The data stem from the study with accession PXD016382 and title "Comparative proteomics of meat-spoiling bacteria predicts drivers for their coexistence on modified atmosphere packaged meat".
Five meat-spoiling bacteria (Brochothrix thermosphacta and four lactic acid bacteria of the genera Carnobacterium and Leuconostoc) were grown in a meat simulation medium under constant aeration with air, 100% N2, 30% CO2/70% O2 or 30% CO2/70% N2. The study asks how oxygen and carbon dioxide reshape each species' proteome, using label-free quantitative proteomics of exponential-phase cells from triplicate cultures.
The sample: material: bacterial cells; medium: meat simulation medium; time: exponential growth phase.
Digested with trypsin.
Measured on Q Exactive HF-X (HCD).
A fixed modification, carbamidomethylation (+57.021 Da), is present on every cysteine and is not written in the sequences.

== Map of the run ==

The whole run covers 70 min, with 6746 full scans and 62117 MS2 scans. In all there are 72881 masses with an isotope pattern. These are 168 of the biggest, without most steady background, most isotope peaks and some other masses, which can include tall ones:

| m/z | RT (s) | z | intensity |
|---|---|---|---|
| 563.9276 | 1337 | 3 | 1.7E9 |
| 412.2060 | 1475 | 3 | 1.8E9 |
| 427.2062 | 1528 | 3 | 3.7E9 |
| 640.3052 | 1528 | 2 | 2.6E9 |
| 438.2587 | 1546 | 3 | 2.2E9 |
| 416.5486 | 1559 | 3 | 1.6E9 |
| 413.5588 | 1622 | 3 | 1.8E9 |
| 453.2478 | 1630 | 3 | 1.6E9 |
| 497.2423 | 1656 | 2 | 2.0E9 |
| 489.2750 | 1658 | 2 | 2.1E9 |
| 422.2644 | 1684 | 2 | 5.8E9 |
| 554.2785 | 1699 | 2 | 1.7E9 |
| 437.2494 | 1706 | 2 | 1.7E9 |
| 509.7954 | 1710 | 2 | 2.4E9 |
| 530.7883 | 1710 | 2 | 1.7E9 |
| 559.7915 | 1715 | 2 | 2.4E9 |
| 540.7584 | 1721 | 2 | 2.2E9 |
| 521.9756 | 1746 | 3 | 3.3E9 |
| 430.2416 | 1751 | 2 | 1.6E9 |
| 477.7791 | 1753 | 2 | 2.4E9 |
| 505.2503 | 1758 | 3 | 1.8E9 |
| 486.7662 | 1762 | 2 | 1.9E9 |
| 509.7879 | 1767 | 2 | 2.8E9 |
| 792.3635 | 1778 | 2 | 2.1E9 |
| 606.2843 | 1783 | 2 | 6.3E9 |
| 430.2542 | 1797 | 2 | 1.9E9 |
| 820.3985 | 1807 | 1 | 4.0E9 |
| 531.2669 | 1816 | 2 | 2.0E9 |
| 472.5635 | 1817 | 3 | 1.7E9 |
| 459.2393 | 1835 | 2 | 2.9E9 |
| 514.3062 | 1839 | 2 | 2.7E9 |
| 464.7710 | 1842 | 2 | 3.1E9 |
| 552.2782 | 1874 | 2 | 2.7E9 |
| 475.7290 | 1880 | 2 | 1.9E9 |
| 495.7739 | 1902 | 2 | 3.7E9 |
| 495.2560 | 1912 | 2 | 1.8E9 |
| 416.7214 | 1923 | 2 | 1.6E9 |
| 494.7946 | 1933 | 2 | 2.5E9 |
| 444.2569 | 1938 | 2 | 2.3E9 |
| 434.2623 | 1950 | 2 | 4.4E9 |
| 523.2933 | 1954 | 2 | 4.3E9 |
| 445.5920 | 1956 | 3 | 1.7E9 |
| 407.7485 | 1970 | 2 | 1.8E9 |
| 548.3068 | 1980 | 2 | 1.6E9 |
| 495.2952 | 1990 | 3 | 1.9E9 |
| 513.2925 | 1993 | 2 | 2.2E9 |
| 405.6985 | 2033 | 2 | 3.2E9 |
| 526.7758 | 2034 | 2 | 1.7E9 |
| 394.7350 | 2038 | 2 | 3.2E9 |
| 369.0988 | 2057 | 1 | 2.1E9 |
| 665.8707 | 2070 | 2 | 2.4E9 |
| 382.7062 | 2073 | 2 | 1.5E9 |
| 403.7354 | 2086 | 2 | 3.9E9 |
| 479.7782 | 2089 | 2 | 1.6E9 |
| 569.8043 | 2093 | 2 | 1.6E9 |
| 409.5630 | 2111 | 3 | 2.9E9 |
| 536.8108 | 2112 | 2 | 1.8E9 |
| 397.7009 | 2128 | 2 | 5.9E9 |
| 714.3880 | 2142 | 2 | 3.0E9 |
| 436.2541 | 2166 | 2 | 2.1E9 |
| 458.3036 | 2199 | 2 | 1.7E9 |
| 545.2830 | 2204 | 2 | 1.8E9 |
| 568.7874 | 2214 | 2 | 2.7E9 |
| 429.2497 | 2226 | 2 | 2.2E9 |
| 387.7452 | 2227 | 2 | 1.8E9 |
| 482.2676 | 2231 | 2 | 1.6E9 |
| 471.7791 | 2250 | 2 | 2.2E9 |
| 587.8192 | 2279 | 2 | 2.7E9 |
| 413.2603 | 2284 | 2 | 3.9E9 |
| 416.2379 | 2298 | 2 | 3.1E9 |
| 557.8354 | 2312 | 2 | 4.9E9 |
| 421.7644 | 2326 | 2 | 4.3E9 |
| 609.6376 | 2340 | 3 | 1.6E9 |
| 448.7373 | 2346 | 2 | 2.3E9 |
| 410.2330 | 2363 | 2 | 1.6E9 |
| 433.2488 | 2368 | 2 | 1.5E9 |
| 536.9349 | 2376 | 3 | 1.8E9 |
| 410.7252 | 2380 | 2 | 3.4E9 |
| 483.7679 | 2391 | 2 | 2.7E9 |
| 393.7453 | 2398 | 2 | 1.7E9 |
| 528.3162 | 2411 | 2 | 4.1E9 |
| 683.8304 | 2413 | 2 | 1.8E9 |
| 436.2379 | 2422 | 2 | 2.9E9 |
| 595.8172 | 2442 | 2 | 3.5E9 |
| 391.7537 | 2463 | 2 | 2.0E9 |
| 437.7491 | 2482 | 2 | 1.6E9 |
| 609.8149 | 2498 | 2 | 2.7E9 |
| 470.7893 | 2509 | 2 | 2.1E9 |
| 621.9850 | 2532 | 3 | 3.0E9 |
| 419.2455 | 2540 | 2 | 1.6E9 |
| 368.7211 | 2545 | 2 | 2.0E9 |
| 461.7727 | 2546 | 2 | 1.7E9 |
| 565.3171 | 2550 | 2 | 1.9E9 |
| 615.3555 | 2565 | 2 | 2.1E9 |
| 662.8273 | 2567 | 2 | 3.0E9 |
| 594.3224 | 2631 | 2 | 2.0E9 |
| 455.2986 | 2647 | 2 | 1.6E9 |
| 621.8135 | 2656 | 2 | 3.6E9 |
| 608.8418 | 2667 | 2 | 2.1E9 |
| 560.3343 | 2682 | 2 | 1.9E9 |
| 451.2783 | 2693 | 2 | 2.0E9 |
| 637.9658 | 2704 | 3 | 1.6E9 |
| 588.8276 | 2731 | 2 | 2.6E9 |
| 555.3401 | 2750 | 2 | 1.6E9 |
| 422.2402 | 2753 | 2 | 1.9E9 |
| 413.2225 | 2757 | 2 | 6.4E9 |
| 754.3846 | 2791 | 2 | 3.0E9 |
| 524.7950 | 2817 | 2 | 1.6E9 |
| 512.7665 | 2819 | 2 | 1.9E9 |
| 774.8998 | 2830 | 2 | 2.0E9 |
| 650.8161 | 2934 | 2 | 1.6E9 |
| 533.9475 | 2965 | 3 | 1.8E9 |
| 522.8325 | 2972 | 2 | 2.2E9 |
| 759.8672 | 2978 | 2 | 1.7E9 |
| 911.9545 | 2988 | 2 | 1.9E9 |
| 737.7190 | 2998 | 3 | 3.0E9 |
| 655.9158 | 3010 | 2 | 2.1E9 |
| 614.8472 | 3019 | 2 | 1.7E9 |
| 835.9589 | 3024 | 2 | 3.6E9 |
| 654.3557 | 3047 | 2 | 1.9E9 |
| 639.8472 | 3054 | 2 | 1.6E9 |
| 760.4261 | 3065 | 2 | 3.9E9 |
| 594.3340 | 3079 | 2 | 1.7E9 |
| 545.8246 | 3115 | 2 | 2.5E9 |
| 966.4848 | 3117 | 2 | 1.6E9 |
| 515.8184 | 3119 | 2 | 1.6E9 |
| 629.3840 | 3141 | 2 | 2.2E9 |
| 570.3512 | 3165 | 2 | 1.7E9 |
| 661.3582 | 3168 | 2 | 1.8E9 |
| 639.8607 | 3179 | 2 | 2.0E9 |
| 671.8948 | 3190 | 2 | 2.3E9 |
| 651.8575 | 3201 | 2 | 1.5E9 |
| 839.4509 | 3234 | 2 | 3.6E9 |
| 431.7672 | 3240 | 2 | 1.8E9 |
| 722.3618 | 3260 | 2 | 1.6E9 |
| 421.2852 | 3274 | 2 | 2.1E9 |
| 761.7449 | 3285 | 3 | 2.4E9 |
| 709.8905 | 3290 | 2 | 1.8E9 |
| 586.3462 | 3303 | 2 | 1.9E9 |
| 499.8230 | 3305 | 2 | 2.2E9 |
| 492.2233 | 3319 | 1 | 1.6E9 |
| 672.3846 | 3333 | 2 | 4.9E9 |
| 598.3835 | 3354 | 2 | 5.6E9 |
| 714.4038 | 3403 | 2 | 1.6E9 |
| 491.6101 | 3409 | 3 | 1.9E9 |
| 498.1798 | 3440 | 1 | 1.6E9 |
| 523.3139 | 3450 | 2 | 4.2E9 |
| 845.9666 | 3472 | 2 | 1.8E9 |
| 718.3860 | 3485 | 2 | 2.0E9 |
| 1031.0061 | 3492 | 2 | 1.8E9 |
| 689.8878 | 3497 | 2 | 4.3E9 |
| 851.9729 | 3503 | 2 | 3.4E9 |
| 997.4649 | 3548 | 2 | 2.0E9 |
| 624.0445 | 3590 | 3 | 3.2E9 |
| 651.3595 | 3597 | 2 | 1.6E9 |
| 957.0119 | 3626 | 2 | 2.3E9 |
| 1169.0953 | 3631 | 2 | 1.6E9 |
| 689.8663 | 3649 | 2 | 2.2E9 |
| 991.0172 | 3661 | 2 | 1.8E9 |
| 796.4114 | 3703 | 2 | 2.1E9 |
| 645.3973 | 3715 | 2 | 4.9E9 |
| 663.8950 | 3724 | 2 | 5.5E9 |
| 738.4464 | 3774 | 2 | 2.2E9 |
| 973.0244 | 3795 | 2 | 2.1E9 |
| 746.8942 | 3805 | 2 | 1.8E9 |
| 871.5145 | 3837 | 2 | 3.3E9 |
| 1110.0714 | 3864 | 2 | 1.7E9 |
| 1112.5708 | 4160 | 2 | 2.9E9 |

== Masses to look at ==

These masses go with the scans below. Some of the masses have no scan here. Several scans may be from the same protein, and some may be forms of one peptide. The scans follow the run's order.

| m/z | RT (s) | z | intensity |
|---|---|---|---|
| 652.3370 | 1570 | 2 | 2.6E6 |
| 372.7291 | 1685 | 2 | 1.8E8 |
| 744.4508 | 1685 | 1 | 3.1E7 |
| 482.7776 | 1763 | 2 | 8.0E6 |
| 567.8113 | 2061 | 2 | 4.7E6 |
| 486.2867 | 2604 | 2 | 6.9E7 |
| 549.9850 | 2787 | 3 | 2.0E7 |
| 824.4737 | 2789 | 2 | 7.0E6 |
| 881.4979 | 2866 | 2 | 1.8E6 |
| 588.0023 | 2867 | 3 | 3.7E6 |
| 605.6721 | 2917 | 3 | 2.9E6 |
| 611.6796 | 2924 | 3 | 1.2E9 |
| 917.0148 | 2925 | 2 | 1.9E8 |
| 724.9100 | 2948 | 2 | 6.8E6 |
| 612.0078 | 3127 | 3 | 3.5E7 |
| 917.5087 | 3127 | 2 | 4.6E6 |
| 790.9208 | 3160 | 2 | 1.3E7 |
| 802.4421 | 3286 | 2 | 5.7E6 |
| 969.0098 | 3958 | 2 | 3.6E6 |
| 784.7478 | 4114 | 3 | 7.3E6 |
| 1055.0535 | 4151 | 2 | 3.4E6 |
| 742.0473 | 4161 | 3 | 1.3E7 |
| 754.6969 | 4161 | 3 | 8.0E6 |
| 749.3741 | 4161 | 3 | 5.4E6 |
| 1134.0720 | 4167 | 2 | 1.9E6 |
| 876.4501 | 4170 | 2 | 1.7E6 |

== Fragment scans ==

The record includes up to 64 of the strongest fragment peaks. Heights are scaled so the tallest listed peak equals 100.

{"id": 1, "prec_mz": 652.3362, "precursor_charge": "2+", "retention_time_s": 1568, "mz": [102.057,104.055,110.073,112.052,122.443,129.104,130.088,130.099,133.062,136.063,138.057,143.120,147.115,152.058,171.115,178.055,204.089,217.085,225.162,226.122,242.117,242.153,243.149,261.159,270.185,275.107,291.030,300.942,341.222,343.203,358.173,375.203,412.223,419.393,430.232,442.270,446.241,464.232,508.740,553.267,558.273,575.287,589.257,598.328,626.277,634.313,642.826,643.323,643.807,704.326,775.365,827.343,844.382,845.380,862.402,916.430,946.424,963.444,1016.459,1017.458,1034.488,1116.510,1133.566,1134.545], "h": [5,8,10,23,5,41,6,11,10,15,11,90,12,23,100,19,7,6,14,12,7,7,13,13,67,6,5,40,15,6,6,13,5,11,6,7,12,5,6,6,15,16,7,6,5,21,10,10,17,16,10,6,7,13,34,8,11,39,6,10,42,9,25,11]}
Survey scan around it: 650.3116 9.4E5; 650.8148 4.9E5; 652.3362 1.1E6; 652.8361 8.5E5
Sequences that fit: unassigned

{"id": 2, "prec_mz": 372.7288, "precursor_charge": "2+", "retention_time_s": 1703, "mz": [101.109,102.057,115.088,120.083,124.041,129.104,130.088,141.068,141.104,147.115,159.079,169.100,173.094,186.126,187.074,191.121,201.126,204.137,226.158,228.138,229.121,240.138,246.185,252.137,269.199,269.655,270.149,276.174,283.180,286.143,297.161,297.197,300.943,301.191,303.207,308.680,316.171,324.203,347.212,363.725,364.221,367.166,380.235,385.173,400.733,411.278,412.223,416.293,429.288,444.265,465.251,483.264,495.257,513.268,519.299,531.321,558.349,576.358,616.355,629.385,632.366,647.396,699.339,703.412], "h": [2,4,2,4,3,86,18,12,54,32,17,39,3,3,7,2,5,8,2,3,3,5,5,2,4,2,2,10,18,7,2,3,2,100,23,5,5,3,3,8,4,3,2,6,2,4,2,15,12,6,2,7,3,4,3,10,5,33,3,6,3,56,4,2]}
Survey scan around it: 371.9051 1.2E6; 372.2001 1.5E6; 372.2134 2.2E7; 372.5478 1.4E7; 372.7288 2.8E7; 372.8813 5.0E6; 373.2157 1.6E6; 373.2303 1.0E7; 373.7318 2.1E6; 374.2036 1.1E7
Sequences that fit:
1. PAFKPGK (near certain, 99%)
Fragment assignments: 101.109 (imm(K)) | 120.083 (imm(F)) | 129.104 (y1-H2O) | 130.088 (y1-NH3) | 141.104 (a2) | 147.115 (y1) | 169.100 (b2) | 186.126 (y2-H2O) | 204.137 (y2) | 226.158 (internal KP) | 276.174 (internal FK) | 283.180 (y3-H2O) | 301.191 (y3) | 316.171 (b3) | 324.203 (y6++) | 347.212 (internal AFK) | 363.725 (prec-H2O++) | 411.278 (y4-H2O) | 429.288 (y4) | 444.265 (b4) | 576.358 (y5) | 647.396 (y6)

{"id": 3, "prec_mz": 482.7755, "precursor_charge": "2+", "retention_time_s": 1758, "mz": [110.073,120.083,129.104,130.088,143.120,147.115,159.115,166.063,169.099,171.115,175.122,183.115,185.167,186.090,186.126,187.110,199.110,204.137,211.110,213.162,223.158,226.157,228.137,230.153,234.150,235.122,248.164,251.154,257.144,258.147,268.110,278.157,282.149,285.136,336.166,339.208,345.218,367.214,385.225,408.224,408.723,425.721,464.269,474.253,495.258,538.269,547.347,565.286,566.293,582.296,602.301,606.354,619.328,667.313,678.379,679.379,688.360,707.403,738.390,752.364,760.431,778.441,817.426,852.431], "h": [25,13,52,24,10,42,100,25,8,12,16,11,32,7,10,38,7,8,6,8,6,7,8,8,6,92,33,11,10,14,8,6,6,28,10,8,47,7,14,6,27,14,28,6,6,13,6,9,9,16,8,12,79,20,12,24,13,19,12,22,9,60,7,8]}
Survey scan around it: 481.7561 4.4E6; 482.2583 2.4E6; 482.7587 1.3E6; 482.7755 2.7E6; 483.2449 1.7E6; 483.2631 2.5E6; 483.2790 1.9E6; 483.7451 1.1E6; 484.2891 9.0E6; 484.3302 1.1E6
Sequences that fit:
1. SVATSTGLTK (near certain, 99%)
Fragment assignments: 129.104 (y1-H2O) | 130.088 (y1-NH3) | 147.115 (y1) | 159.115 (a2) | 169.099 (b2-H2O) | 187.110 (b2) | 230.153 (a3) | 248.164 (y2) | 258.147 (b3) | 606.354 (y6) | 707.403 (y7) | 760.431 (y8-H2O) | 778.441 (y8)

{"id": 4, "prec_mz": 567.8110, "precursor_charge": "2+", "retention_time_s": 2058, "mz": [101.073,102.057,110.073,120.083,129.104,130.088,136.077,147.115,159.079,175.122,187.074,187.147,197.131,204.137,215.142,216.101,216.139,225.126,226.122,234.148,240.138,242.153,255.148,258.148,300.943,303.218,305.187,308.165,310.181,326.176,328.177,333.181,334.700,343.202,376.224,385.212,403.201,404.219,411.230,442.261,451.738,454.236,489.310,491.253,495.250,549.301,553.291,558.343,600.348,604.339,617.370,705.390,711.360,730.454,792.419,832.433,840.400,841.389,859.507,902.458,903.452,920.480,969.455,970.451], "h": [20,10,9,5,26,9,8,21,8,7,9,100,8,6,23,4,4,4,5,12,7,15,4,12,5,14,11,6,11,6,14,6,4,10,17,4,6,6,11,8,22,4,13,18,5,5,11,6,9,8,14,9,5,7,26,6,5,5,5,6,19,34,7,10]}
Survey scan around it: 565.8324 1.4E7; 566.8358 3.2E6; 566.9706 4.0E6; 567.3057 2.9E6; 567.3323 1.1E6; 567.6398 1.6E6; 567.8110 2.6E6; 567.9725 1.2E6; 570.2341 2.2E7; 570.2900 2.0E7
Sequences that fit:
1. TIQSTLSAGEK (near certain, 99%)
Fragment assignments: 101.073 (imm(Q)) | 102.057 (imm(E)) | 129.104 (y1-H2O) | 130.088 (y1-NH3) | 147.115 (y1) | 159.079 (internal SA) | 187.074 (internal GE) | 187.147 (a2) | 197.131 (b2-H2O) | 215.142 (b2) | 216.101 (internal QS) | 242.153 (internal IQ) | 258.148 (y2-H2O) | 326.176 (b3-NH3) | 333.181 (y3) | 343.202 (b3) | 404.219 (y4) | 451.738 (y9-H2O++) | 491.253 (y5) | 604.339 (y6) | 705.390 (y7) | 792.419 (y8) | 903.452 (y9-NH3) | 920.480 (y9)

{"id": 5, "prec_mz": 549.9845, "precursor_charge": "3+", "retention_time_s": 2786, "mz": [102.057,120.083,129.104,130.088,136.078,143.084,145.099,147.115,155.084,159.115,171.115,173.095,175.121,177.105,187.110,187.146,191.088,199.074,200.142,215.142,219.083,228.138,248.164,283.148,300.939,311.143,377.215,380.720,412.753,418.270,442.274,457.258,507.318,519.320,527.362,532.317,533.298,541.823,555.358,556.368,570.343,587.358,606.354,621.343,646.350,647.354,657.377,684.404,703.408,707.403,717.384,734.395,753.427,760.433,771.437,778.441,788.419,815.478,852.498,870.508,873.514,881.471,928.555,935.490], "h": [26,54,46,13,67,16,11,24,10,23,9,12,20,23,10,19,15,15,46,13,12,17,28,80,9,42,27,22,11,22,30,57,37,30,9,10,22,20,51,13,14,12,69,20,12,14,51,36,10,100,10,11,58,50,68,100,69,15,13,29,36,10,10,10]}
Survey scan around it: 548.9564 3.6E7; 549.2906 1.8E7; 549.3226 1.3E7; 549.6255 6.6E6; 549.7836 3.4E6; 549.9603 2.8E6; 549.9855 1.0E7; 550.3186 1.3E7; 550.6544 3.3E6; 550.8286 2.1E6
Relative to scan 3, the neutral mass is about 683.40 Da heavier. The peaks in common include scan 3's y1, y2, y6, y7 and y8. Shifted by that mass: that scan's b2 to 870.508 (b8 here).
Sequences that fit:
1. KAELIESVATSTGLTK (near certain, 98%)
Fragment assignments: 102.057 (imm(E)) | 129.104 (y1-H2O) | 130.088 (y1-NH3) | 145.099 (internal AT-CO) | 147.115 (y1) | 155.084 (internal AT-H2O) | 159.115 (internal SV-CO) | 171.115 (internal VA) | 173.095 (internal AT) | 187.110 (internal SV) | 187.146 (internal LT-CO) | 200.142 (b2) | 215.142 (internal LT) | 248.164 (y2) | 377.215 (b7-H2O++) | 380.720 (y8-H2O++) | 418.270 (y4) | 442.274 (b4) | 519.320 (y5) | 527.362 (a5) | 555.358 (b5) | 606.354 (y6) | 684.404 (b6) | 707.403 (y7) | 753.427 (b7-H2O) | 760.433 (y8-H2O) | 771.437 (b7) | 778.441 (y8) | 852.498 (b8-H2O) | 870.508 (b8)

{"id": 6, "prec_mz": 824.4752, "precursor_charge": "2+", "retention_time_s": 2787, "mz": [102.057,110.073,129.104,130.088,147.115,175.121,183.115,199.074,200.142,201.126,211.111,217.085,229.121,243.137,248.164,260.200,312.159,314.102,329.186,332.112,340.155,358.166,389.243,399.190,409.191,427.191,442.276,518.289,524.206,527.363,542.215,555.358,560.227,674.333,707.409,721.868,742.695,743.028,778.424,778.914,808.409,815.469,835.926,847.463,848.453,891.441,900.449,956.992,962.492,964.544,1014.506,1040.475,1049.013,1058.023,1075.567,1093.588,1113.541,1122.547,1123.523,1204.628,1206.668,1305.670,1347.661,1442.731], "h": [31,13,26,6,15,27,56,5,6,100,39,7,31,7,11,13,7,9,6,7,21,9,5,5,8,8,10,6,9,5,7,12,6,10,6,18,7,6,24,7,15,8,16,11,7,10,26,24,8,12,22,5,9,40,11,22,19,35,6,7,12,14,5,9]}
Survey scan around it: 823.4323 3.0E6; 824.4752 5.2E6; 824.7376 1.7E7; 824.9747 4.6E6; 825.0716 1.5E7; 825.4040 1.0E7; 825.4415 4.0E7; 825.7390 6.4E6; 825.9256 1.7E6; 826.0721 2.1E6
Same neutral mass as scan 5, at another charge and at about the same time. Recurring here: that scan's b2, b4, b5, y1, y2 and y7.
Sequences that fit:
1. KAELIESVATSTGLTK (near certain, 99%)
Fragment assignments: 102.057 (imm(E)) | 129.104 (y1-H2O) | 130.088 (y1-NH3) | 147.115 (y1) | 183.115 (b2-NH3) | 200.142 (b2) | 248.164 (y2) | 312.159 (b3-NH3) | 329.186 (b3) | 442.276 (b4) | 527.363 (a5) | 555.358 (b5) | 707.409 (y7) | 815.469 (prec-H2O++) | 964.544 (y10) | 1093.588 (y11) | 1206.668 (y12)

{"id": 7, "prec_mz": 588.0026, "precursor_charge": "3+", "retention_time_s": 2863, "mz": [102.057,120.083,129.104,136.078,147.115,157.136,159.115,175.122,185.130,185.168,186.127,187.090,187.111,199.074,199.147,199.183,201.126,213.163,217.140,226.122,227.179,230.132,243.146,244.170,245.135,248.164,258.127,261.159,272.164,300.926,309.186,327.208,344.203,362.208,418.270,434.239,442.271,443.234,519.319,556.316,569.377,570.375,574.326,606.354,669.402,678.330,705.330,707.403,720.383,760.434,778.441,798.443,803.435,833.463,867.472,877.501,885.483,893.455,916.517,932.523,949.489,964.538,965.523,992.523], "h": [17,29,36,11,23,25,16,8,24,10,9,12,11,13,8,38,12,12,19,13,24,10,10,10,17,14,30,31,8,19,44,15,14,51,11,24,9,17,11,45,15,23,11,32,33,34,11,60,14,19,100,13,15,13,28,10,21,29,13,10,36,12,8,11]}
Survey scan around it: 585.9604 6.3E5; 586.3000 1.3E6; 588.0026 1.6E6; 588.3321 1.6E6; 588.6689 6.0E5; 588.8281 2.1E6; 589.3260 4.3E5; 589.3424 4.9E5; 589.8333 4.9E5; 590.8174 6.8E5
Compared with scan 6, the neutral mass is about 114.05 Da heavier. Shared peaks include that scan's y1, y2, y7 and y10. Shifted by that mass: that scan's b3 to 443.234 (b4 here), b4 to 556.316 (b5 here), b5 to 669.402 (b6 here).
Sequences that fit:
1. NKAELIESVATSTGLTK (near certain, 99%)
Fragment assignments: 102.057 (imm(E)) | 129.104 (y1-H2O) | 147.115 (y1) | 201.126 (y4-NH3++) | 226.122 (b2-NH3) | 243.146 (b2) | 248.164 (y2) | 272.164 (internal VAT) | 418.270 (y4) | 434.239 (b8-H2O++) | 442.271 (internal KAEL) | 443.234 (b4) | 519.319 (y5) | 556.316 (b5) | 606.354 (y6) | 669.402 (b6) | 707.403 (y7) | 760.434 (y8-H2O) | 778.441 (y8) | 798.443 (b7) | 867.472 (b8-H2O) | 877.501 (y9) | 885.483 (b8) | 964.538 (y10)

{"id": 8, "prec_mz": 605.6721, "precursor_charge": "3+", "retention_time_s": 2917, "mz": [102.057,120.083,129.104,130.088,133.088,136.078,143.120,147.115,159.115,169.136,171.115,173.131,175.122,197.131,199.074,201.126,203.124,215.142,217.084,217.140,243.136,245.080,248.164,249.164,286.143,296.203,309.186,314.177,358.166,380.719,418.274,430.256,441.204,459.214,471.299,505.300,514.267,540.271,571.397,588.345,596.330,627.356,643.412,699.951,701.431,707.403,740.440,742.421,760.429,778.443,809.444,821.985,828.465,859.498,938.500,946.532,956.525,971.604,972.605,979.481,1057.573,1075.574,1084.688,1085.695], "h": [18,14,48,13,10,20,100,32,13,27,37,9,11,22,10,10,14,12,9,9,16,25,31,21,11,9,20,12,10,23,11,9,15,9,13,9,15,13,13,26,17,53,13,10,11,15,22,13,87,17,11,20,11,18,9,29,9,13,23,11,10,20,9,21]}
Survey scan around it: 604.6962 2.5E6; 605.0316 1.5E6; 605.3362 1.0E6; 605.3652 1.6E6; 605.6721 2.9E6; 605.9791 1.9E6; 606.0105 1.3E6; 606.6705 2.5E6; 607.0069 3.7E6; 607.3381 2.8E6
Sequences that fit: unidentified

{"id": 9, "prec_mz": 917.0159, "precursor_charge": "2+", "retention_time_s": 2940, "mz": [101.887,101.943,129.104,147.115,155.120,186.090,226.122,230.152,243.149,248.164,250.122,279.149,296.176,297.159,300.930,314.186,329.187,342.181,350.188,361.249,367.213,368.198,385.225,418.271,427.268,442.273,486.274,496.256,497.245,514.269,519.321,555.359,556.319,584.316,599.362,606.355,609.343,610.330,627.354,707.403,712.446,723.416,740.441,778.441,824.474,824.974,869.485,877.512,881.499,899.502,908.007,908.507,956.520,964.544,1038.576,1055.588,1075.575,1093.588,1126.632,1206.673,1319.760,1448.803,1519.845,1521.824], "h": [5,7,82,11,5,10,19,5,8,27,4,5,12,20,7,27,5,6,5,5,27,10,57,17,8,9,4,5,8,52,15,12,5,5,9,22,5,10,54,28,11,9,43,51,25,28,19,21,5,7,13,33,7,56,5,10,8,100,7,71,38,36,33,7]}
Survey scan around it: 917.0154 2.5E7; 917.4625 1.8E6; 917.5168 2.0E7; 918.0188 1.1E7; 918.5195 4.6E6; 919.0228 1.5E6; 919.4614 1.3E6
Compared with scan 7, this peptide measures about 71.03 Da heavier. The peaks in common include scan 7's y2, y4, y5, y6, y7, y8, y9 and y10. Shifted by that mass: that scan's b2 to 314.186 (b3 here), b4 to 514.269 (b5 here), b5 to 627.354 (b6 here), b6 to 740.441 (b7 here), b7 to 869.485 (b8 here).
Sequences that fit:
1. ANKAELIESVATSTGLTK (near certain, 99%)
Fragment assignments: 129.104 (y1-H2O) | 147.115 (y1) | 186.090 (b2) | 230.152 (y2-H2O) | 243.149 (internal NK) | 248.164 (y2) | 296.176 (b3-H2O) | 297.159 (b3-NH3) | 314.186 (b3) | 329.187 (internal KAE) | 361.249 (y3) | 367.213 (b4-H2O) | 368.198 (b4-NH3) | 385.225 (b4) | 418.271 (y4) | 442.273 (internal KAEL) | 486.274 (a5) | 496.256 (b5-H2O) | 497.245 (b5-NH3) | 514.269 (b5) | 519.321 (y5) | 599.362 (a6) | 606.355 (y6) | 609.343 (b6-H2O) | 610.330 (b6-NH3) | 627.354 (b6) | 707.403 (y7) | 712.446 (a7) | 723.416 (b7-NH3) | 740.441 (b7) | 778.441 (y8) | 824.474 (y16++) | 824.974 (y16++ 13C) | 869.485 (b8) | 877.512 (y9) | 881.499 (y17++) | 908.007 (prec-H2O++) | 908.507 (prec-NH3++) | 956.520 (b9) | 964.544 (y10) | 1055.588 (b10) | 1075.575 (y11-H2O) | 1093.588 (y11) | 1126.632 (b11) | 1206.673 (y12) | 1319.760 (y13) | 1448.803 (y14) | 1519.845 (y15)

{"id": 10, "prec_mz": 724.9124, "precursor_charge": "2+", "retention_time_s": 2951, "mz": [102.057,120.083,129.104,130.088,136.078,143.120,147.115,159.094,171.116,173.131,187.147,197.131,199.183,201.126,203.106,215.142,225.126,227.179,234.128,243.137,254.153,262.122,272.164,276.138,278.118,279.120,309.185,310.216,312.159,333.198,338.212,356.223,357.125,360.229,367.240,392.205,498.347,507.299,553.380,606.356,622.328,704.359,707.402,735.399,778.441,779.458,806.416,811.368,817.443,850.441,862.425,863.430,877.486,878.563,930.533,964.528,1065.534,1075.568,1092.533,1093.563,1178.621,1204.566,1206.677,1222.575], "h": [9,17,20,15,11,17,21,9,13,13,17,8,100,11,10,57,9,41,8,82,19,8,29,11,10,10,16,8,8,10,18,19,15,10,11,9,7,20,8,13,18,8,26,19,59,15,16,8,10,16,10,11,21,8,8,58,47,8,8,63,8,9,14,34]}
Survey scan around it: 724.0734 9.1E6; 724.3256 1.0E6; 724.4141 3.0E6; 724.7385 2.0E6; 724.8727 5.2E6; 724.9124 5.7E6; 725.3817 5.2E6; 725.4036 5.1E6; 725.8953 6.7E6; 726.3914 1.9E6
Against scan 5, this peptide measures about 199.12 Da lighter. Shared peaks include that scan's y1, y6, y7 and y8.
Sequences that fit:
1. ELIESVATSTGLTK (very likely, 90%)
Fragment assignments: 102.057 (a1) | 129.104 (y1-H2O) | 130.088 (y1-NH3) | 147.115 (y1) | 215.142 (a2) | 225.126 (b2-H2O) | 243.137 (b2) | 254.153 (internal VAT-H2O) | 272.164 (internal VAT) | 338.212 (b3-H2O) | 356.223 (b3) | 606.356 (y6) | 707.402 (y7) | 778.441 (y8) | 1075.568 (y11-H2O) | 1206.677 (y12)

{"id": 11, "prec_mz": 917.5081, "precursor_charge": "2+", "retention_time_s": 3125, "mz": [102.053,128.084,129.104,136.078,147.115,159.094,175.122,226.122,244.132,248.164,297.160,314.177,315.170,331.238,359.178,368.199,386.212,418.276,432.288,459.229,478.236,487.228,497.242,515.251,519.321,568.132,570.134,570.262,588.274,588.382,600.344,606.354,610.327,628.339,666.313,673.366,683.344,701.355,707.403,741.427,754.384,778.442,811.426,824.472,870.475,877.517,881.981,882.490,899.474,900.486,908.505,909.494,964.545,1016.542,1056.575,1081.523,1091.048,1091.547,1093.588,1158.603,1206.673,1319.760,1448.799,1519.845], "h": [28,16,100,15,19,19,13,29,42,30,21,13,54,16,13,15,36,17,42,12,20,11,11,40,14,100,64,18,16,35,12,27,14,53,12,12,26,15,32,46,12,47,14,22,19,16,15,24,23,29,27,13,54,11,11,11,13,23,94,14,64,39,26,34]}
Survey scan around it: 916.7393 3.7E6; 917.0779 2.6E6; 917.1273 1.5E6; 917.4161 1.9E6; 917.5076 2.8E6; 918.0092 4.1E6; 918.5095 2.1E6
Relative to scan 9, this peptide measures about 0.98 Da heavier. Recurring here: that scan's y9, y10, y11, y12, y13, y14, y15 and y16++. Shifted by that mass: scan 9's b3 to 315.170, b4 to 386.212, b5 to 515.251, b6 to 628.339, b7 to 741.427.
Sequences that fit:
1. AN(+0.98)KAELIESVATSTGLTK (near certain, 99%)
Fragment assignments: 129.104 (y1-H2O) | 147.115 (y1) | 244.132 (internal N(+0.98)K) | 248.164 (y2) | 297.160 (b3-H2O) | 314.177 (internal AEL) | 315.170 (b3) | 368.199 (b4-H2O) | 386.212 (b4) | 418.276 (y4) | 497.242 (b5-H2O) | 515.251 (b5) | 519.321 (y5) | 600.344 (a6) | 606.354 (y6) | 610.327 (b6-H2O) | 628.339 (b6) | 707.403 (y7) | 741.427 (b7) | 778.442 (y8) | 824.472 (y16++) | 870.475 (b8) | 877.517 (y9) | 881.981 (y17++) | 882.490 (y17++ 13C) | 908.505 (prec-H2O++) | 964.545 (y10) | 1056.575 (b10) | 1093.588 (y11) | 1206.673 (y12) | 1319.760 (y13) | 1448.799 (y14) | 1519.845 (y15)

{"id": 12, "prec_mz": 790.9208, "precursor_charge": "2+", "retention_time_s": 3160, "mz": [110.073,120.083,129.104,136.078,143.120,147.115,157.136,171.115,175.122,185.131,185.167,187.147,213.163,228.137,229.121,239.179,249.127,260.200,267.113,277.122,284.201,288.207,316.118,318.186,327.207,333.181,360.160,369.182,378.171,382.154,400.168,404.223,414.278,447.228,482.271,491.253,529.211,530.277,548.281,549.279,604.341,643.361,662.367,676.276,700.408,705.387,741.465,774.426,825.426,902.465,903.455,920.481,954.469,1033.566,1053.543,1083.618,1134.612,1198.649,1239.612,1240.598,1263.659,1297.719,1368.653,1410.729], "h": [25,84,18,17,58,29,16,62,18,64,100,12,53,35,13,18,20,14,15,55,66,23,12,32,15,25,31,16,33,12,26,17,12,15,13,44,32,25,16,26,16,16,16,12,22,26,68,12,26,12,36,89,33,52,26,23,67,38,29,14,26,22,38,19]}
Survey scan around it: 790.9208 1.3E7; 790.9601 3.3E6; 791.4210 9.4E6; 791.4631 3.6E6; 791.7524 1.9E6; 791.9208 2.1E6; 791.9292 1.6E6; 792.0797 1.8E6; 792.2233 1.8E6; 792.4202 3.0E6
Relative to scan 4, this peptide measures about 446.22 Da heavier. Recurring here: that scan's y1, y3, y4, y5, y6, y7 and y9.
Sequences that fit:
1. AVFETIQSTLSAGEK (near certain, 99%)
Fragment assignments: 120.083 (imm(F)) | 129.104 (y1-H2O) | 143.120 (a2) | 147.115 (y1) | 171.115 (b2) | 318.186 (b3) | 333.181 (y3) | 360.160 (internal FET-H2O) | 378.171 (internal FET) | 404.223 (y4) | 447.228 (b4) | 491.253 (y5) | 548.281 (b5) | 604.341 (y6) | 705.387 (y7) | 902.465 (y9-H2O) | 903.455 (y9-NH3) | 920.481 (y9) | 1033.566 (y10) | 1134.612 (y11) | 1263.659 (y12) | 1410.729 (y13)

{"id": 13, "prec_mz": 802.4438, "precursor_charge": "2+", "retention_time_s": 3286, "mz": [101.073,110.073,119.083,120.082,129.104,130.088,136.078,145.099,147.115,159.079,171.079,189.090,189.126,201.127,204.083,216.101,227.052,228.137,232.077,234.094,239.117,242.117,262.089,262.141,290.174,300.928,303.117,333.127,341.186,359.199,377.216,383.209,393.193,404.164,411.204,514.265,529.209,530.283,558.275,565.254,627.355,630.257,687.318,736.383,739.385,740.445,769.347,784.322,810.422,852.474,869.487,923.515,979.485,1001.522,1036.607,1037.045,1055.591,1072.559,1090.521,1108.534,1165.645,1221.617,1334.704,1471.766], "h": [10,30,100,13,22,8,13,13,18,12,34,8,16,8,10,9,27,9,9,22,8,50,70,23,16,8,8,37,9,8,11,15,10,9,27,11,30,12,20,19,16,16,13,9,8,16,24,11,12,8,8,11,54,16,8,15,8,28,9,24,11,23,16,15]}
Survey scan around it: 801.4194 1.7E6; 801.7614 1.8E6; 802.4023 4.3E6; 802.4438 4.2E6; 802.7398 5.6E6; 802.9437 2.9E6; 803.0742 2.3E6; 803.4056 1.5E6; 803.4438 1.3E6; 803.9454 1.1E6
Compared with scan 9, the neutral mass is about 229.14 Da lighter. Recurring here: scan 9's b5, b6, b7, b8 and b10. Moved by the same mass: scan 9's y4 to 189.126 (y2 here), y5 to 290.174 (y3 here).
Sequences that fit:
1. ANKAELIESVATSTGL (very likely, 90%)
Fragment assignments: 189.126 (y2) | 290.174 (y3) | 359.199 (y4-H2O) | 514.265 (b5) | 627.355 (b6) | 740.445 (b7) | 869.487 (b8) | 1055.591 (b10)

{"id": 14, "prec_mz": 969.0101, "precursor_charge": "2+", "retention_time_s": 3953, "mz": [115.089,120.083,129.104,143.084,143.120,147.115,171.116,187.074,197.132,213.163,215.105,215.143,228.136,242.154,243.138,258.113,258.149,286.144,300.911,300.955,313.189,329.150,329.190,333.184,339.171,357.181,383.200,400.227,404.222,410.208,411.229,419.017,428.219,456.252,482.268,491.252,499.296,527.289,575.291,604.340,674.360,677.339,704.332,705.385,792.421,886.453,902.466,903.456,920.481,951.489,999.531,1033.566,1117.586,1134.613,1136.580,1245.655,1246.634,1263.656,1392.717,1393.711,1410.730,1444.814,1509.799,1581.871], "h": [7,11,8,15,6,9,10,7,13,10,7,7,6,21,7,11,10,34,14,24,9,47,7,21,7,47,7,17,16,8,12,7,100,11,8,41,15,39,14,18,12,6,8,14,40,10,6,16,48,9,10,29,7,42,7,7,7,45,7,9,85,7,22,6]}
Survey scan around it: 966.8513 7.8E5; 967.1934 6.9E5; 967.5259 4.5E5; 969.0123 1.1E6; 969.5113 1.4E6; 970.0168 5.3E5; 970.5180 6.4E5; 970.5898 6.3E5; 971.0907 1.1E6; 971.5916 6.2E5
Compared with scan 12, the neutral mass is about 356.18 Da heavier. The peaks in common include scan 12's y5, y6, y7, y9, y10, y11, y12 and y13. Shifted by that mass: scan 12's b2 to 527.289 (b6 here), b3 to 674.360 (b7 here).
Sequences that fit:
1. AAVDAVFETIQSTLSAGEK (near certain, 99%)
Fragment assignments: 115.089 (a2) | 120.083 (imm(F)) | 129.104 (y1-H2O) | 143.084 (b2) | 143.120 (internal AV-CO) | 147.115 (y1) | 171.116 (internal AV) | 187.074 (internal DA) | 197.132 (internal TI-H2O) | 215.105 (internal VD) | 215.143 (internal TI) | 242.154 (b3) | 258.113 (internal AGE) | 258.149 (y2-H2O) | 286.144 (internal AVD) | 333.184 (y3) | 339.171 (b4-H2O) | 357.181 (b4) | 400.227 (a5) | 404.222 (y4) | 410.208 (b5-H2O) | 428.219 (b5) | 491.252 (y5) | 499.296 (a6) | 527.289 (b6) | 604.340 (y6) | 674.360 (b7) | 705.385 (y7) | 792.421 (y8) | 886.453 (b9-H2O) | 902.466 (y9-H2O) | 903.456 (y9-NH3) | 920.481 (y9) | 999.531 (b10-H2O) | 1033.566 (y10) | 1117.586 (y11-NH3) | 1134.613 (y11) | 1245.655 (y12-H2O) | 1246.634 (y12-NH3) | 1263.656 (y12) | 1392.717 (y13-H2O) | 1393.711 (y13-NH3) | 1410.730 (y13) | 1509.799 (y14)

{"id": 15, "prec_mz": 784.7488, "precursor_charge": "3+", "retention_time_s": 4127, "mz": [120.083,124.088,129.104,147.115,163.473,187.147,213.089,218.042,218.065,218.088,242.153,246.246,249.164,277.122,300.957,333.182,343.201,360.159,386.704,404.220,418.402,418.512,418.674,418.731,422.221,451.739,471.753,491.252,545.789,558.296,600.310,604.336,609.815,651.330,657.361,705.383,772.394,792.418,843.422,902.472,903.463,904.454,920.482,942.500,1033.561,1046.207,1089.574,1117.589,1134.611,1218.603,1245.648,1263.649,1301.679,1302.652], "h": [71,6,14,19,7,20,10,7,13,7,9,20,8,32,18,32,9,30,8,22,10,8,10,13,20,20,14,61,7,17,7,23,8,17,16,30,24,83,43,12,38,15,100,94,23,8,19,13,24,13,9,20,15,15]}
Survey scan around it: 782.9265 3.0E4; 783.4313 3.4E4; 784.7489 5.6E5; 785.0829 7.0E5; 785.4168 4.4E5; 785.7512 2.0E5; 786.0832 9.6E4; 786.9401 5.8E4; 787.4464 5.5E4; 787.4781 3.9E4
Against scan 14, this peptide measures about 415.22 Da heavier. Recurring here: that scan's y5, y6, y7, y8, y9, y10, y11 and y12. Moved by the same mass: that scan's b2 to 558.296 (b6 here), b3 to 657.361 (b7 here), b4 to 772.394 (b8 here), b5 to 843.422 (b9 here), b6 to 942.500 (b10 here).
Sequences that fit:
1. KDATAAVDAVFETIQSTLSAGEK (near certain, 99%)
Fragment assignments: 120.083 (imm(F)) | 129.104 (y1-H2O) | 147.115 (y1) | 242.153 (internal IQ) | 277.122 (internal FE) | 333.182 (y3) | 343.201 (internal TIQ) | 386.704 (b8++) | 404.220 (y4) | 422.221 (b9++) | 451.739 (y9-H2O++) | 471.753 (b10++) | 491.252 (y5) | 558.296 (b6) | 604.336 (y6) | 609.815 (b12++) | 651.330 (b13-H2O++) | 657.361 (b7) | 705.383 (y7) | 772.394 (b8) | 792.418 (y8) | 843.422 (b9) | 902.472 (y9-H2O) | 903.463 (y9-NH3) | 920.482 (y9) | 942.500 (b10) | 1033.561 (y10) | 1089.574 (b11) | 1117.589 (y11-NH3) | 1134.611 (y11) | 1218.603 (b12) | 1245.648 (y12-H2O) | 1263.649 (y12) | 1302.652 (b13-NH3)

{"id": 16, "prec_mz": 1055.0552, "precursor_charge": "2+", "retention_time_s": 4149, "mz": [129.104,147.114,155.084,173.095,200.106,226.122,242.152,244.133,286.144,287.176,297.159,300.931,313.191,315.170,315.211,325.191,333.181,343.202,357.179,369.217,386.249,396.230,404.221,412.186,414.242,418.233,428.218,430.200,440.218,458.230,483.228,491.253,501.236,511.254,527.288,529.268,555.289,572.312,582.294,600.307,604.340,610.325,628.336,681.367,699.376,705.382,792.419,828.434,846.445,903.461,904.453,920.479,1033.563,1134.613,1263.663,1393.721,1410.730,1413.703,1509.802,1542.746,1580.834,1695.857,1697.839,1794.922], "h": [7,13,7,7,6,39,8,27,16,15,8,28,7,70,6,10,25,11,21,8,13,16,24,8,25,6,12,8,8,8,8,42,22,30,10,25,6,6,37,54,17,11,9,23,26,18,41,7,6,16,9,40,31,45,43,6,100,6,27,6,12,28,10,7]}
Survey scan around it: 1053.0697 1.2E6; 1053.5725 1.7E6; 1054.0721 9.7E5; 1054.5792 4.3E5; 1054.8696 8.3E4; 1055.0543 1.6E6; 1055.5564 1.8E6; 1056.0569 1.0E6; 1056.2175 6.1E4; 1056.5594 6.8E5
Relative to scan 14, the neutral mass is about 172.09 Da heavier. The peaks in common include that scan's y7, y8, y9, y10, y11, y12, y13 and y14. Shifted by that mass: scan 14's b2 to 315.170 (b4 here), b3 to 414.242 (b5 here), b4 to 529.268 (b6 here), b5 to 600.307 (b7 here), b6 to 699.376 (b8 here).
Sequences that fit:
1. ATAAVDAVFETIQSTLSAGEK (near certain, 99%)
Fragment assignments: 129.104 (y1-H2O) | 147.114 (y1) | 155.084 (b2-H2O) | 173.095 (b2) | 226.122 (b3-H2O) | 242.152 (internal IQ) | 244.133 (b3) | 286.144 (internal AVD) | 287.176 (a4) | 297.159 (b4-H2O) | 315.170 (b4) | 325.191 (internal TIQ-H2O) | 333.181 (y3) | 343.202 (internal TIQ) | 357.179 (internal AAVD) | 396.230 (b5-H2O) | 404.221 (y4) | 414.242 (b5) | 491.253 (y5) | 511.254 (b6-H2O) | 529.268 (b6) | 572.312 (a7) | 582.294 (b7-H2O) | 600.307 (b7) | 604.340 (y6) | 681.367 (b8-H2O) | 699.376 (b8) | 705.382 (y7) | 792.419 (y8) | 828.434 (b9-H2O) | 846.445 (b9) | 903.461 (y9-NH3) | 920.479 (y9) | 1033.563 (y10) | 1134.613 (y11) | 1263.663 (y12) | 1410.730 (y13) | 1509.802 (y14) | 1580.834 (y15) | 1695.857 (y16) | 1794.922 (y17)

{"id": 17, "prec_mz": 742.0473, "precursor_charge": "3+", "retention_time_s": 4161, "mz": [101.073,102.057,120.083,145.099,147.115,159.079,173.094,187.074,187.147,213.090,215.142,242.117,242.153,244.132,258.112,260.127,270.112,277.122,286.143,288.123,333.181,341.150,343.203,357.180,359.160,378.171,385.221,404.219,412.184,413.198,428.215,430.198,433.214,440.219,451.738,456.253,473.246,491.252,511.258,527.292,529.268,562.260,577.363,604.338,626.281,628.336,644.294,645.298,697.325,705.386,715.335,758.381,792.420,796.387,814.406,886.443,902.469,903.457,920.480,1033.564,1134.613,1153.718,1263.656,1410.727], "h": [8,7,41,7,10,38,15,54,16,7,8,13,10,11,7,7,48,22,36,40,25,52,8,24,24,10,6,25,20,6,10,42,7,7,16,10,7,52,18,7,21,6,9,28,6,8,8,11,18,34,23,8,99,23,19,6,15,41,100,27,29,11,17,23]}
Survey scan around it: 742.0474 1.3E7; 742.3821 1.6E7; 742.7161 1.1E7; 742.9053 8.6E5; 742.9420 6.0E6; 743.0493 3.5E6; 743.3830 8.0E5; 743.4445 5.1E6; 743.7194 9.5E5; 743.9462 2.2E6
Against scan 16, the neutral mass is about 115.02 Da heavier. Recurring here: that scan's y6, y7, y8, y9, y10, y11, y12 and y13. Shifted by that mass: that scan's b2 to 288.123 (b3 here), b3 to 359.160 (b4 here), b4 to 430.198 (b5 here), b5 to 529.268 (b6 here), b6 to 644.294 (b7 here).
Sequences that fit:
1. DATAAVDAVFETIQSTLSAGEK (near certain, 99%)
Fragment assignments: 101.073 (imm(Q)) | 102.057 (imm(E)) | 120.083 (imm(F)) | 145.099 (internal AT-CO) | 147.115 (y1) | 159.079 (a2) | 173.094 (internal AT) | 187.074 (b2) | 187.147 (internal TI-CO) | 215.142 (internal TI) | 242.153 (internal IQ) | 244.132 (internal ATA) | 258.112 (internal AGE) | 260.127 (a3) | 270.112 (b3-H2O) | 277.122 (internal FE) | 286.143 (internal AVD) | 288.123 (b3) | 333.181 (y3) | 341.150 (b4-H2O) | 343.203 (internal TIQ) | 357.180 (internal AAVD) | 359.160 (b4) | 378.171 (internal FET) | 404.219 (y4) | 412.184 (b5-H2O) | 430.198 (b5) | 433.214 (internal DAVF) | 451.738 (y9-H2O++) | 473.246 (y5-H2O) | 491.252 (y5) | 511.258 (b6-H2O) | 529.268 (b6) | 604.338 (y6) | 626.281 (b7-H2O) | 644.294 (b7) | 697.325 (b8-H2O) | 705.386 (y7) | 715.335 (b8) | 792.420 (y8) | 796.387 (b9-H2O) | 814.406 (b9) | 902.469 (y9-H2O) | 903.457 (y9-NH3) | 920.480 (y9) | 1033.564 (y10) | 1134.613 (y11) | 1263.656 (y12) | 1410.727 (y13)

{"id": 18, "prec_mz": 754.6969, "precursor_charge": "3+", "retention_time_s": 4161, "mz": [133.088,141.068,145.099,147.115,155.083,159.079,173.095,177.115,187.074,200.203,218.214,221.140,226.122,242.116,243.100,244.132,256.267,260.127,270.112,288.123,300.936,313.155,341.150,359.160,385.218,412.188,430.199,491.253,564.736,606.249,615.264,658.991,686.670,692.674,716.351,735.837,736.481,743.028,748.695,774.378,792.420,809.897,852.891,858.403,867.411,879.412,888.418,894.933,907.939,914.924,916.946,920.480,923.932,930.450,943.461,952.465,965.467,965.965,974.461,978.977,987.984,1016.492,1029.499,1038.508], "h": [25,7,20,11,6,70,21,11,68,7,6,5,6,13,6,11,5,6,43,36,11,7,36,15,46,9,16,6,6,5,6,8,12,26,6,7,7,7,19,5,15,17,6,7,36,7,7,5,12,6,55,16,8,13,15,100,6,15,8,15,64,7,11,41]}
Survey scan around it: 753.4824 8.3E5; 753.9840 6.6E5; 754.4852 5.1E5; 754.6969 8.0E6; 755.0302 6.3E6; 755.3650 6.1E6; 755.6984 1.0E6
Against scan 17, this peptide measures about 37.95 Da heavier. The peaks in common include that scan's b2, b3, b4, b5, y1, y5, y8 and y9.
Sequences that fit:
1. DATAAVDAVFETIQSTLSAGEK and a calcium ion in place of two protons (+37.947 Da), position not fixed by the fragments (very likely, 90%)
Fragment assignments: 145.099 (internal AT-CO) | 147.115 (y1) | 155.083 (internal AT-H2O) | 159.079 (a2) | 173.095 (internal AT) | 187.074 (b2) | 226.122 (internal ATA-H2O) | 244.132 (internal ATA) | 260.127 (a3) | 270.112 (b3-H2O) | 288.123 (b3) | 341.150 (b4-H2O) | 359.160 (b4) | 412.188 (b5-H2O) | 430.199 (b5) | 491.253 (y5) | 658.991 (y19+++) | 692.674 (y20+++) | 716.351 (y21+++) | 748.695 (prec-H2O+++) | 774.378 (y14++) | 792.420 (y8) | 809.897 (y15++) | 858.403 (y16-H2O++) | 867.411 (y16++) | 907.939 (y17-H2O++) | 916.946 (y17++) | 920.480 (y9) | 943.461 (b10-H2O) | 952.465 (y18++) | 978.977 (y19-H2O++) | 987.984 (y19++) | 1029.499 (y20-H2O++) | 1038.508 (y20++)

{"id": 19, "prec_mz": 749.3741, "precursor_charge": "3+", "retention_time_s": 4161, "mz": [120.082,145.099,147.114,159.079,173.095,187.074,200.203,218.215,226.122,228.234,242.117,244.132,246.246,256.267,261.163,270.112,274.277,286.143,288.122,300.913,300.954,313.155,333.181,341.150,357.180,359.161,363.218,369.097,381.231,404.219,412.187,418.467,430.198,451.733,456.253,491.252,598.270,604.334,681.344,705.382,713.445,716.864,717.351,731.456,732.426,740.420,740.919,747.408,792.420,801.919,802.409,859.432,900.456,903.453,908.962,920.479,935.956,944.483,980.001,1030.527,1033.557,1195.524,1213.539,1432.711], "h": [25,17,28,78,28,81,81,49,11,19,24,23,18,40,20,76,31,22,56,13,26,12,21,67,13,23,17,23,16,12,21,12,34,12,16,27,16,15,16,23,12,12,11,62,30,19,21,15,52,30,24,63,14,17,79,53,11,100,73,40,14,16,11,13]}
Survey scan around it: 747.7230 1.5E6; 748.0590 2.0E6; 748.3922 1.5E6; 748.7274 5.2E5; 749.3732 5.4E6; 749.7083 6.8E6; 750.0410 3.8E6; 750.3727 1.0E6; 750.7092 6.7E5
Against scan 17, this peptide measures about 21.98 Da heavier. Shared peaks include scan 17's y3, y4, y5, y6, y7, y8, y9 and y10. Shifted by that mass: that scan's y13 to 1432.711.
Sequences that fit:
1. DATAAVDAVFETIQSTLSAGEK plus a sodium ion in place of a proton (+21.982 Da), site not determined (very likely, 90%)
Fragment assignments: 120.082 (imm(F)) | 145.099 (internal AT-CO) | 147.114 (y1) | 159.079 (a2) | 173.095 (internal AT) | 187.074 (b2) | 226.122 (internal ATA-H2O) | 244.132 (internal ATA) | 270.112 (b3-H2O) | 286.143 (internal AVD) | 288.122 (b3) | 333.181 (y3) | 341.150 (b4-H2O) | 357.180 (internal AAVD) | 359.161 (b4) | 404.219 (y4) | 412.187 (b5-H2O) | 430.198 (b5) | 451.733 (y9-H2O++) | 491.252 (y5) | 604.334 (y6) | 705.382 (y7) | 716.864 (y13++) | 792.420 (y8) | 801.919 (y15++) | 859.432 (y16++) | 900.456 (y17-NH3++) | 903.453 (y9-NH3) | 908.962 (y17++) | 920.479 (y9) | 944.483 (y18++) | 980.001 (y19++) | 1030.527 (y20++) | 1033.557 (y10) | 1213.539 (b12) | 1432.711 (y13)

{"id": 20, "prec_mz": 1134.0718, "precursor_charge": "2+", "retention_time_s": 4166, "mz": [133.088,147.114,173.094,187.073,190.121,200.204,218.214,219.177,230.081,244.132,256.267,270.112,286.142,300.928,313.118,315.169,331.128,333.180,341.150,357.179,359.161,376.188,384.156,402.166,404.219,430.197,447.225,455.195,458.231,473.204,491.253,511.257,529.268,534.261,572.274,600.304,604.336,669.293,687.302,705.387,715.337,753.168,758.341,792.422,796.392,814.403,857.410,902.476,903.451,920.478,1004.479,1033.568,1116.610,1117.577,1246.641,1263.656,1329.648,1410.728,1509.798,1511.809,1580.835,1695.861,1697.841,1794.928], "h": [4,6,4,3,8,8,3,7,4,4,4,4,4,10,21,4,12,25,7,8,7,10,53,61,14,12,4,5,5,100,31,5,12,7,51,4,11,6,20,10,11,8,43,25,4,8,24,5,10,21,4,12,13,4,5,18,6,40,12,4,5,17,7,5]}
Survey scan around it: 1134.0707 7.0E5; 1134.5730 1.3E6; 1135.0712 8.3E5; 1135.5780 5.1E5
Against scan 17, the neutral mass is about 43.01 Da heavier. Recurring here: scan 17's y5, y6, y7, y8, y9, y10, y12 and y13. Moved by the same mass: scan 17's b2 to 230.081, b3 to 331.128, b4 to 402.166, b5 to 473.204, b6 to 572.274.
Sequences that fit:
1. (+43.01)-DATAAVDAVFETIQSTLSAGEK (very likely, 90%)
Fragment assignments: 147.114 (y1) | 173.094 (internal AT) | 187.073 (internal DA) | 230.081 (b2) | 244.132 (internal ATA) | 286.142 (internal AVD) | 313.118 (b3-H2O) | 315.169 (y3-H2O) | 331.128 (b3) | 333.180 (y3) | 357.179 (internal AAVD) | 384.156 (b4-H2O) | 402.166 (b4) | 404.219 (y4) | 455.195 (b5-H2O) | 473.204 (b5) | 491.253 (y5) | 572.274 (b6) | 604.336 (y6) | 669.293 (b7-H2O) | 687.302 (b7) | 705.387 (y7) | 758.341 (b8) | 792.422 (y8) | 857.410 (b9) | 902.476 (y9-H2O) | 903.451 (y9-NH3) | 920.478 (y9) | 1004.479 (b10) | 1033.568 (y10) | 1116.610 (y11-H2O) | 1117.577 (y11-NH3) | 1246.641 (y12-NH3) | 1263.656 (y12) | 1329.648 (b13-H2O) | 1410.728 (y13) | 1509.798 (y14) | 1580.835 (y15) | 1695.861 (y16) | 1794.928 (y17)

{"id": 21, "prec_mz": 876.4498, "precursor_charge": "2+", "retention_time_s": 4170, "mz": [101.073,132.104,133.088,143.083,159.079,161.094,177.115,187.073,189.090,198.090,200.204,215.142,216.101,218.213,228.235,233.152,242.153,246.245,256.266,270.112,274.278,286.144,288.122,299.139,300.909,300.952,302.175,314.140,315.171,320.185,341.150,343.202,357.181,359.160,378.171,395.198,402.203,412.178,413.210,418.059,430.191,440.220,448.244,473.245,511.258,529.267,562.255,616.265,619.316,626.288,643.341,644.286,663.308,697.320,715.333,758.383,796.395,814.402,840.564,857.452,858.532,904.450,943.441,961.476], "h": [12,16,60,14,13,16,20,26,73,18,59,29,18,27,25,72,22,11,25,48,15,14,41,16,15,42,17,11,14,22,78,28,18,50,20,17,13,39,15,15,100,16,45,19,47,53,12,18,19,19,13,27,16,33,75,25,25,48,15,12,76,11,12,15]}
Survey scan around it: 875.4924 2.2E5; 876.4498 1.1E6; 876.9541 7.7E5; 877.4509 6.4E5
Relative to scan 17, the neutral mass is about 472.24 Da lighter. Recurring here: that scan's b2, b3, b4, b6, b8 and b9. Moved by the same mass: scan 17's y6 to 132.104 (y1 here), y7 to 233.152 (y2 here), y8 to 320.185 (y3 here), y9 to 448.244 (y4 here).
Sequences that fit:
1. DATAAVDAVFETIQSTL (near certain, 99%)
Fragment assignments: 101.073 (imm(Q)) | 132.104 (y1) | 143.083 (internal AA) | 159.079 (a2) | 161.094 (internal ST-CO) | 187.073 (b2) | 189.090 (internal ST) | 198.090 (internal QS-H2O) | 215.142 (y2-H2O) | 216.101 (internal QS) | 233.152 (y2) | 242.153 (internal IQ) | 270.112 (b3-H2O) | 286.144 (internal AVD) | 288.122 (b3) | 302.175 (y3-H2O) | 315.171 (internal ATAA) | 320.185 (y3) | 341.150 (b4-H2O) | 343.202 (internal TIQ) | 357.181 (internal AAVD) | 359.160 (b4) | 378.171 (internal FET) | 448.244 (y4) | 511.258 (b6-H2O) | 529.267 (b6) | 626.288 (b7-H2O) | 697.320 (b8-H2O) | 715.333 (b8) | 796.395 (b9-H2O) | 814.402 (b9) | 961.476 (b10)

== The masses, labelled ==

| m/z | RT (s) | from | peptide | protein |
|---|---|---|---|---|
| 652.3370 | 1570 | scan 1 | unlabelled | - |
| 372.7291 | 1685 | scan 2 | PAFKPGK | DNA-binding protein HU (A0A2R8A0F1) |
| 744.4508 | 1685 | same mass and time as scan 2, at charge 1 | PAFKPGK | DNA-binding protein HU (A0A2R8A0F1) |
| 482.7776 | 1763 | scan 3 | SVATSTGLTK | DNA-binding protein HU (A0A2R8A0F1) |
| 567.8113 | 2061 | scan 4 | TIQSTLSAGEK | DNA-binding protein HU (A0A2R8A0F1) |
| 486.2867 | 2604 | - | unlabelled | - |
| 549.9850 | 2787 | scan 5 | KAELIESVATSTGLTK | DNA-binding protein HU (A0A2R8A0F1) |
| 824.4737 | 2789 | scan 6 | KAELIESVATSTGLTK | DNA-binding protein HU (A0A2R8A0F1) |
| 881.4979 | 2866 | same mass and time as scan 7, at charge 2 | NKAELIESVATSTGLTK | DNA-binding protein HU (A0A2R8A0F1) |
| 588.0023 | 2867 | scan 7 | NKAELIESVATSTGLTK | DNA-binding protein HU (A0A2R8A0F1) |
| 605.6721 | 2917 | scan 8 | unlabelled | - |
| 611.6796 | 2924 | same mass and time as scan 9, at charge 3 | ANKAELIESVATSTGLTK | DNA-binding protein HU (A0A2R8A0F1) |
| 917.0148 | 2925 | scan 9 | ANKAELIESVATSTGLTK | DNA-binding protein HU (A0A2R8A0F1) |
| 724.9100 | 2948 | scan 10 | ELIESVATSTGLTK | DNA-binding protein HU (A0A2R8A0F1) |
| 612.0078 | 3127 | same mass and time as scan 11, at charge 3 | AN(+0.98)KAELIESVATSTGLTK | DNA-binding protein HU (A0A2R8A0F1) |
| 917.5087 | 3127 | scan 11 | AN(+0.98)KAELIESVATSTGLTK | DNA-binding protein HU (A0A2R8A0F1) |
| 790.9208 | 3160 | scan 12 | AVFETIQSTLSAGEK | DNA-binding protein HU (A0A2R8A0F1) |
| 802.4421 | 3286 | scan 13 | ANKAELIESVATSTGL | DNA-binding protein HU (A0A2R8A0F1) |
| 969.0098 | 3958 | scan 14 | AAVDAVFETIQSTLSAGEK | DNA-binding protein HU (A0A2R8A0F1) |
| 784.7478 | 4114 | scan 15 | KDATAAVDAVFETIQSTLSAGEK | DNA-binding protein HU (A0A2R8A0F1) |
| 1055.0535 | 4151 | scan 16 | ATAAVDAVFETIQSTLSAGEK | DNA-binding protein HU (A0A2R8A0F1) |
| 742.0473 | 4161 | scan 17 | DATAAVDAVFETIQSTLSAGEK | DNA-binding protein HU (A0A2R8A0F1) |
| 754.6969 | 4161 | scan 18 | DATAAVDAVFETIQSTLSAGEK, carrying a calcium ion in place of two protons (+37.947 Da) at an undetermined site | DNA-binding protein HU (A0A2R8A0F1) |
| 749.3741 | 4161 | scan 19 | DATAAVDAVFETIQSTLSAGEK and a sodium ion in place of a proton (+21.982 Da), position not fixed by the fragments | DNA-binding protein HU (A0A2R8A0F1) |
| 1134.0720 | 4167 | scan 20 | (+43.01)-DATAAVDAVFETIQSTLSAGEK | DNA-binding protein HU (A0A2R8A0F1) |
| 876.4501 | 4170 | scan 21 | DATAAVDAVFETIQSTL | DNA-binding protein HU (A0A2R8A0F1) |

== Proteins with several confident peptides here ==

- Scans 2, 3, 4, 5, 6, 7, 9, 10, 11, 12, 13, 14, 15, 16, 17, 18, 19, 20 and 21: 14 peptides of DNA-binding protein HU (CKN69_10455, A0A2R8A0F1). These scans cover residues 2-42 and 78-84 of its 91 residues.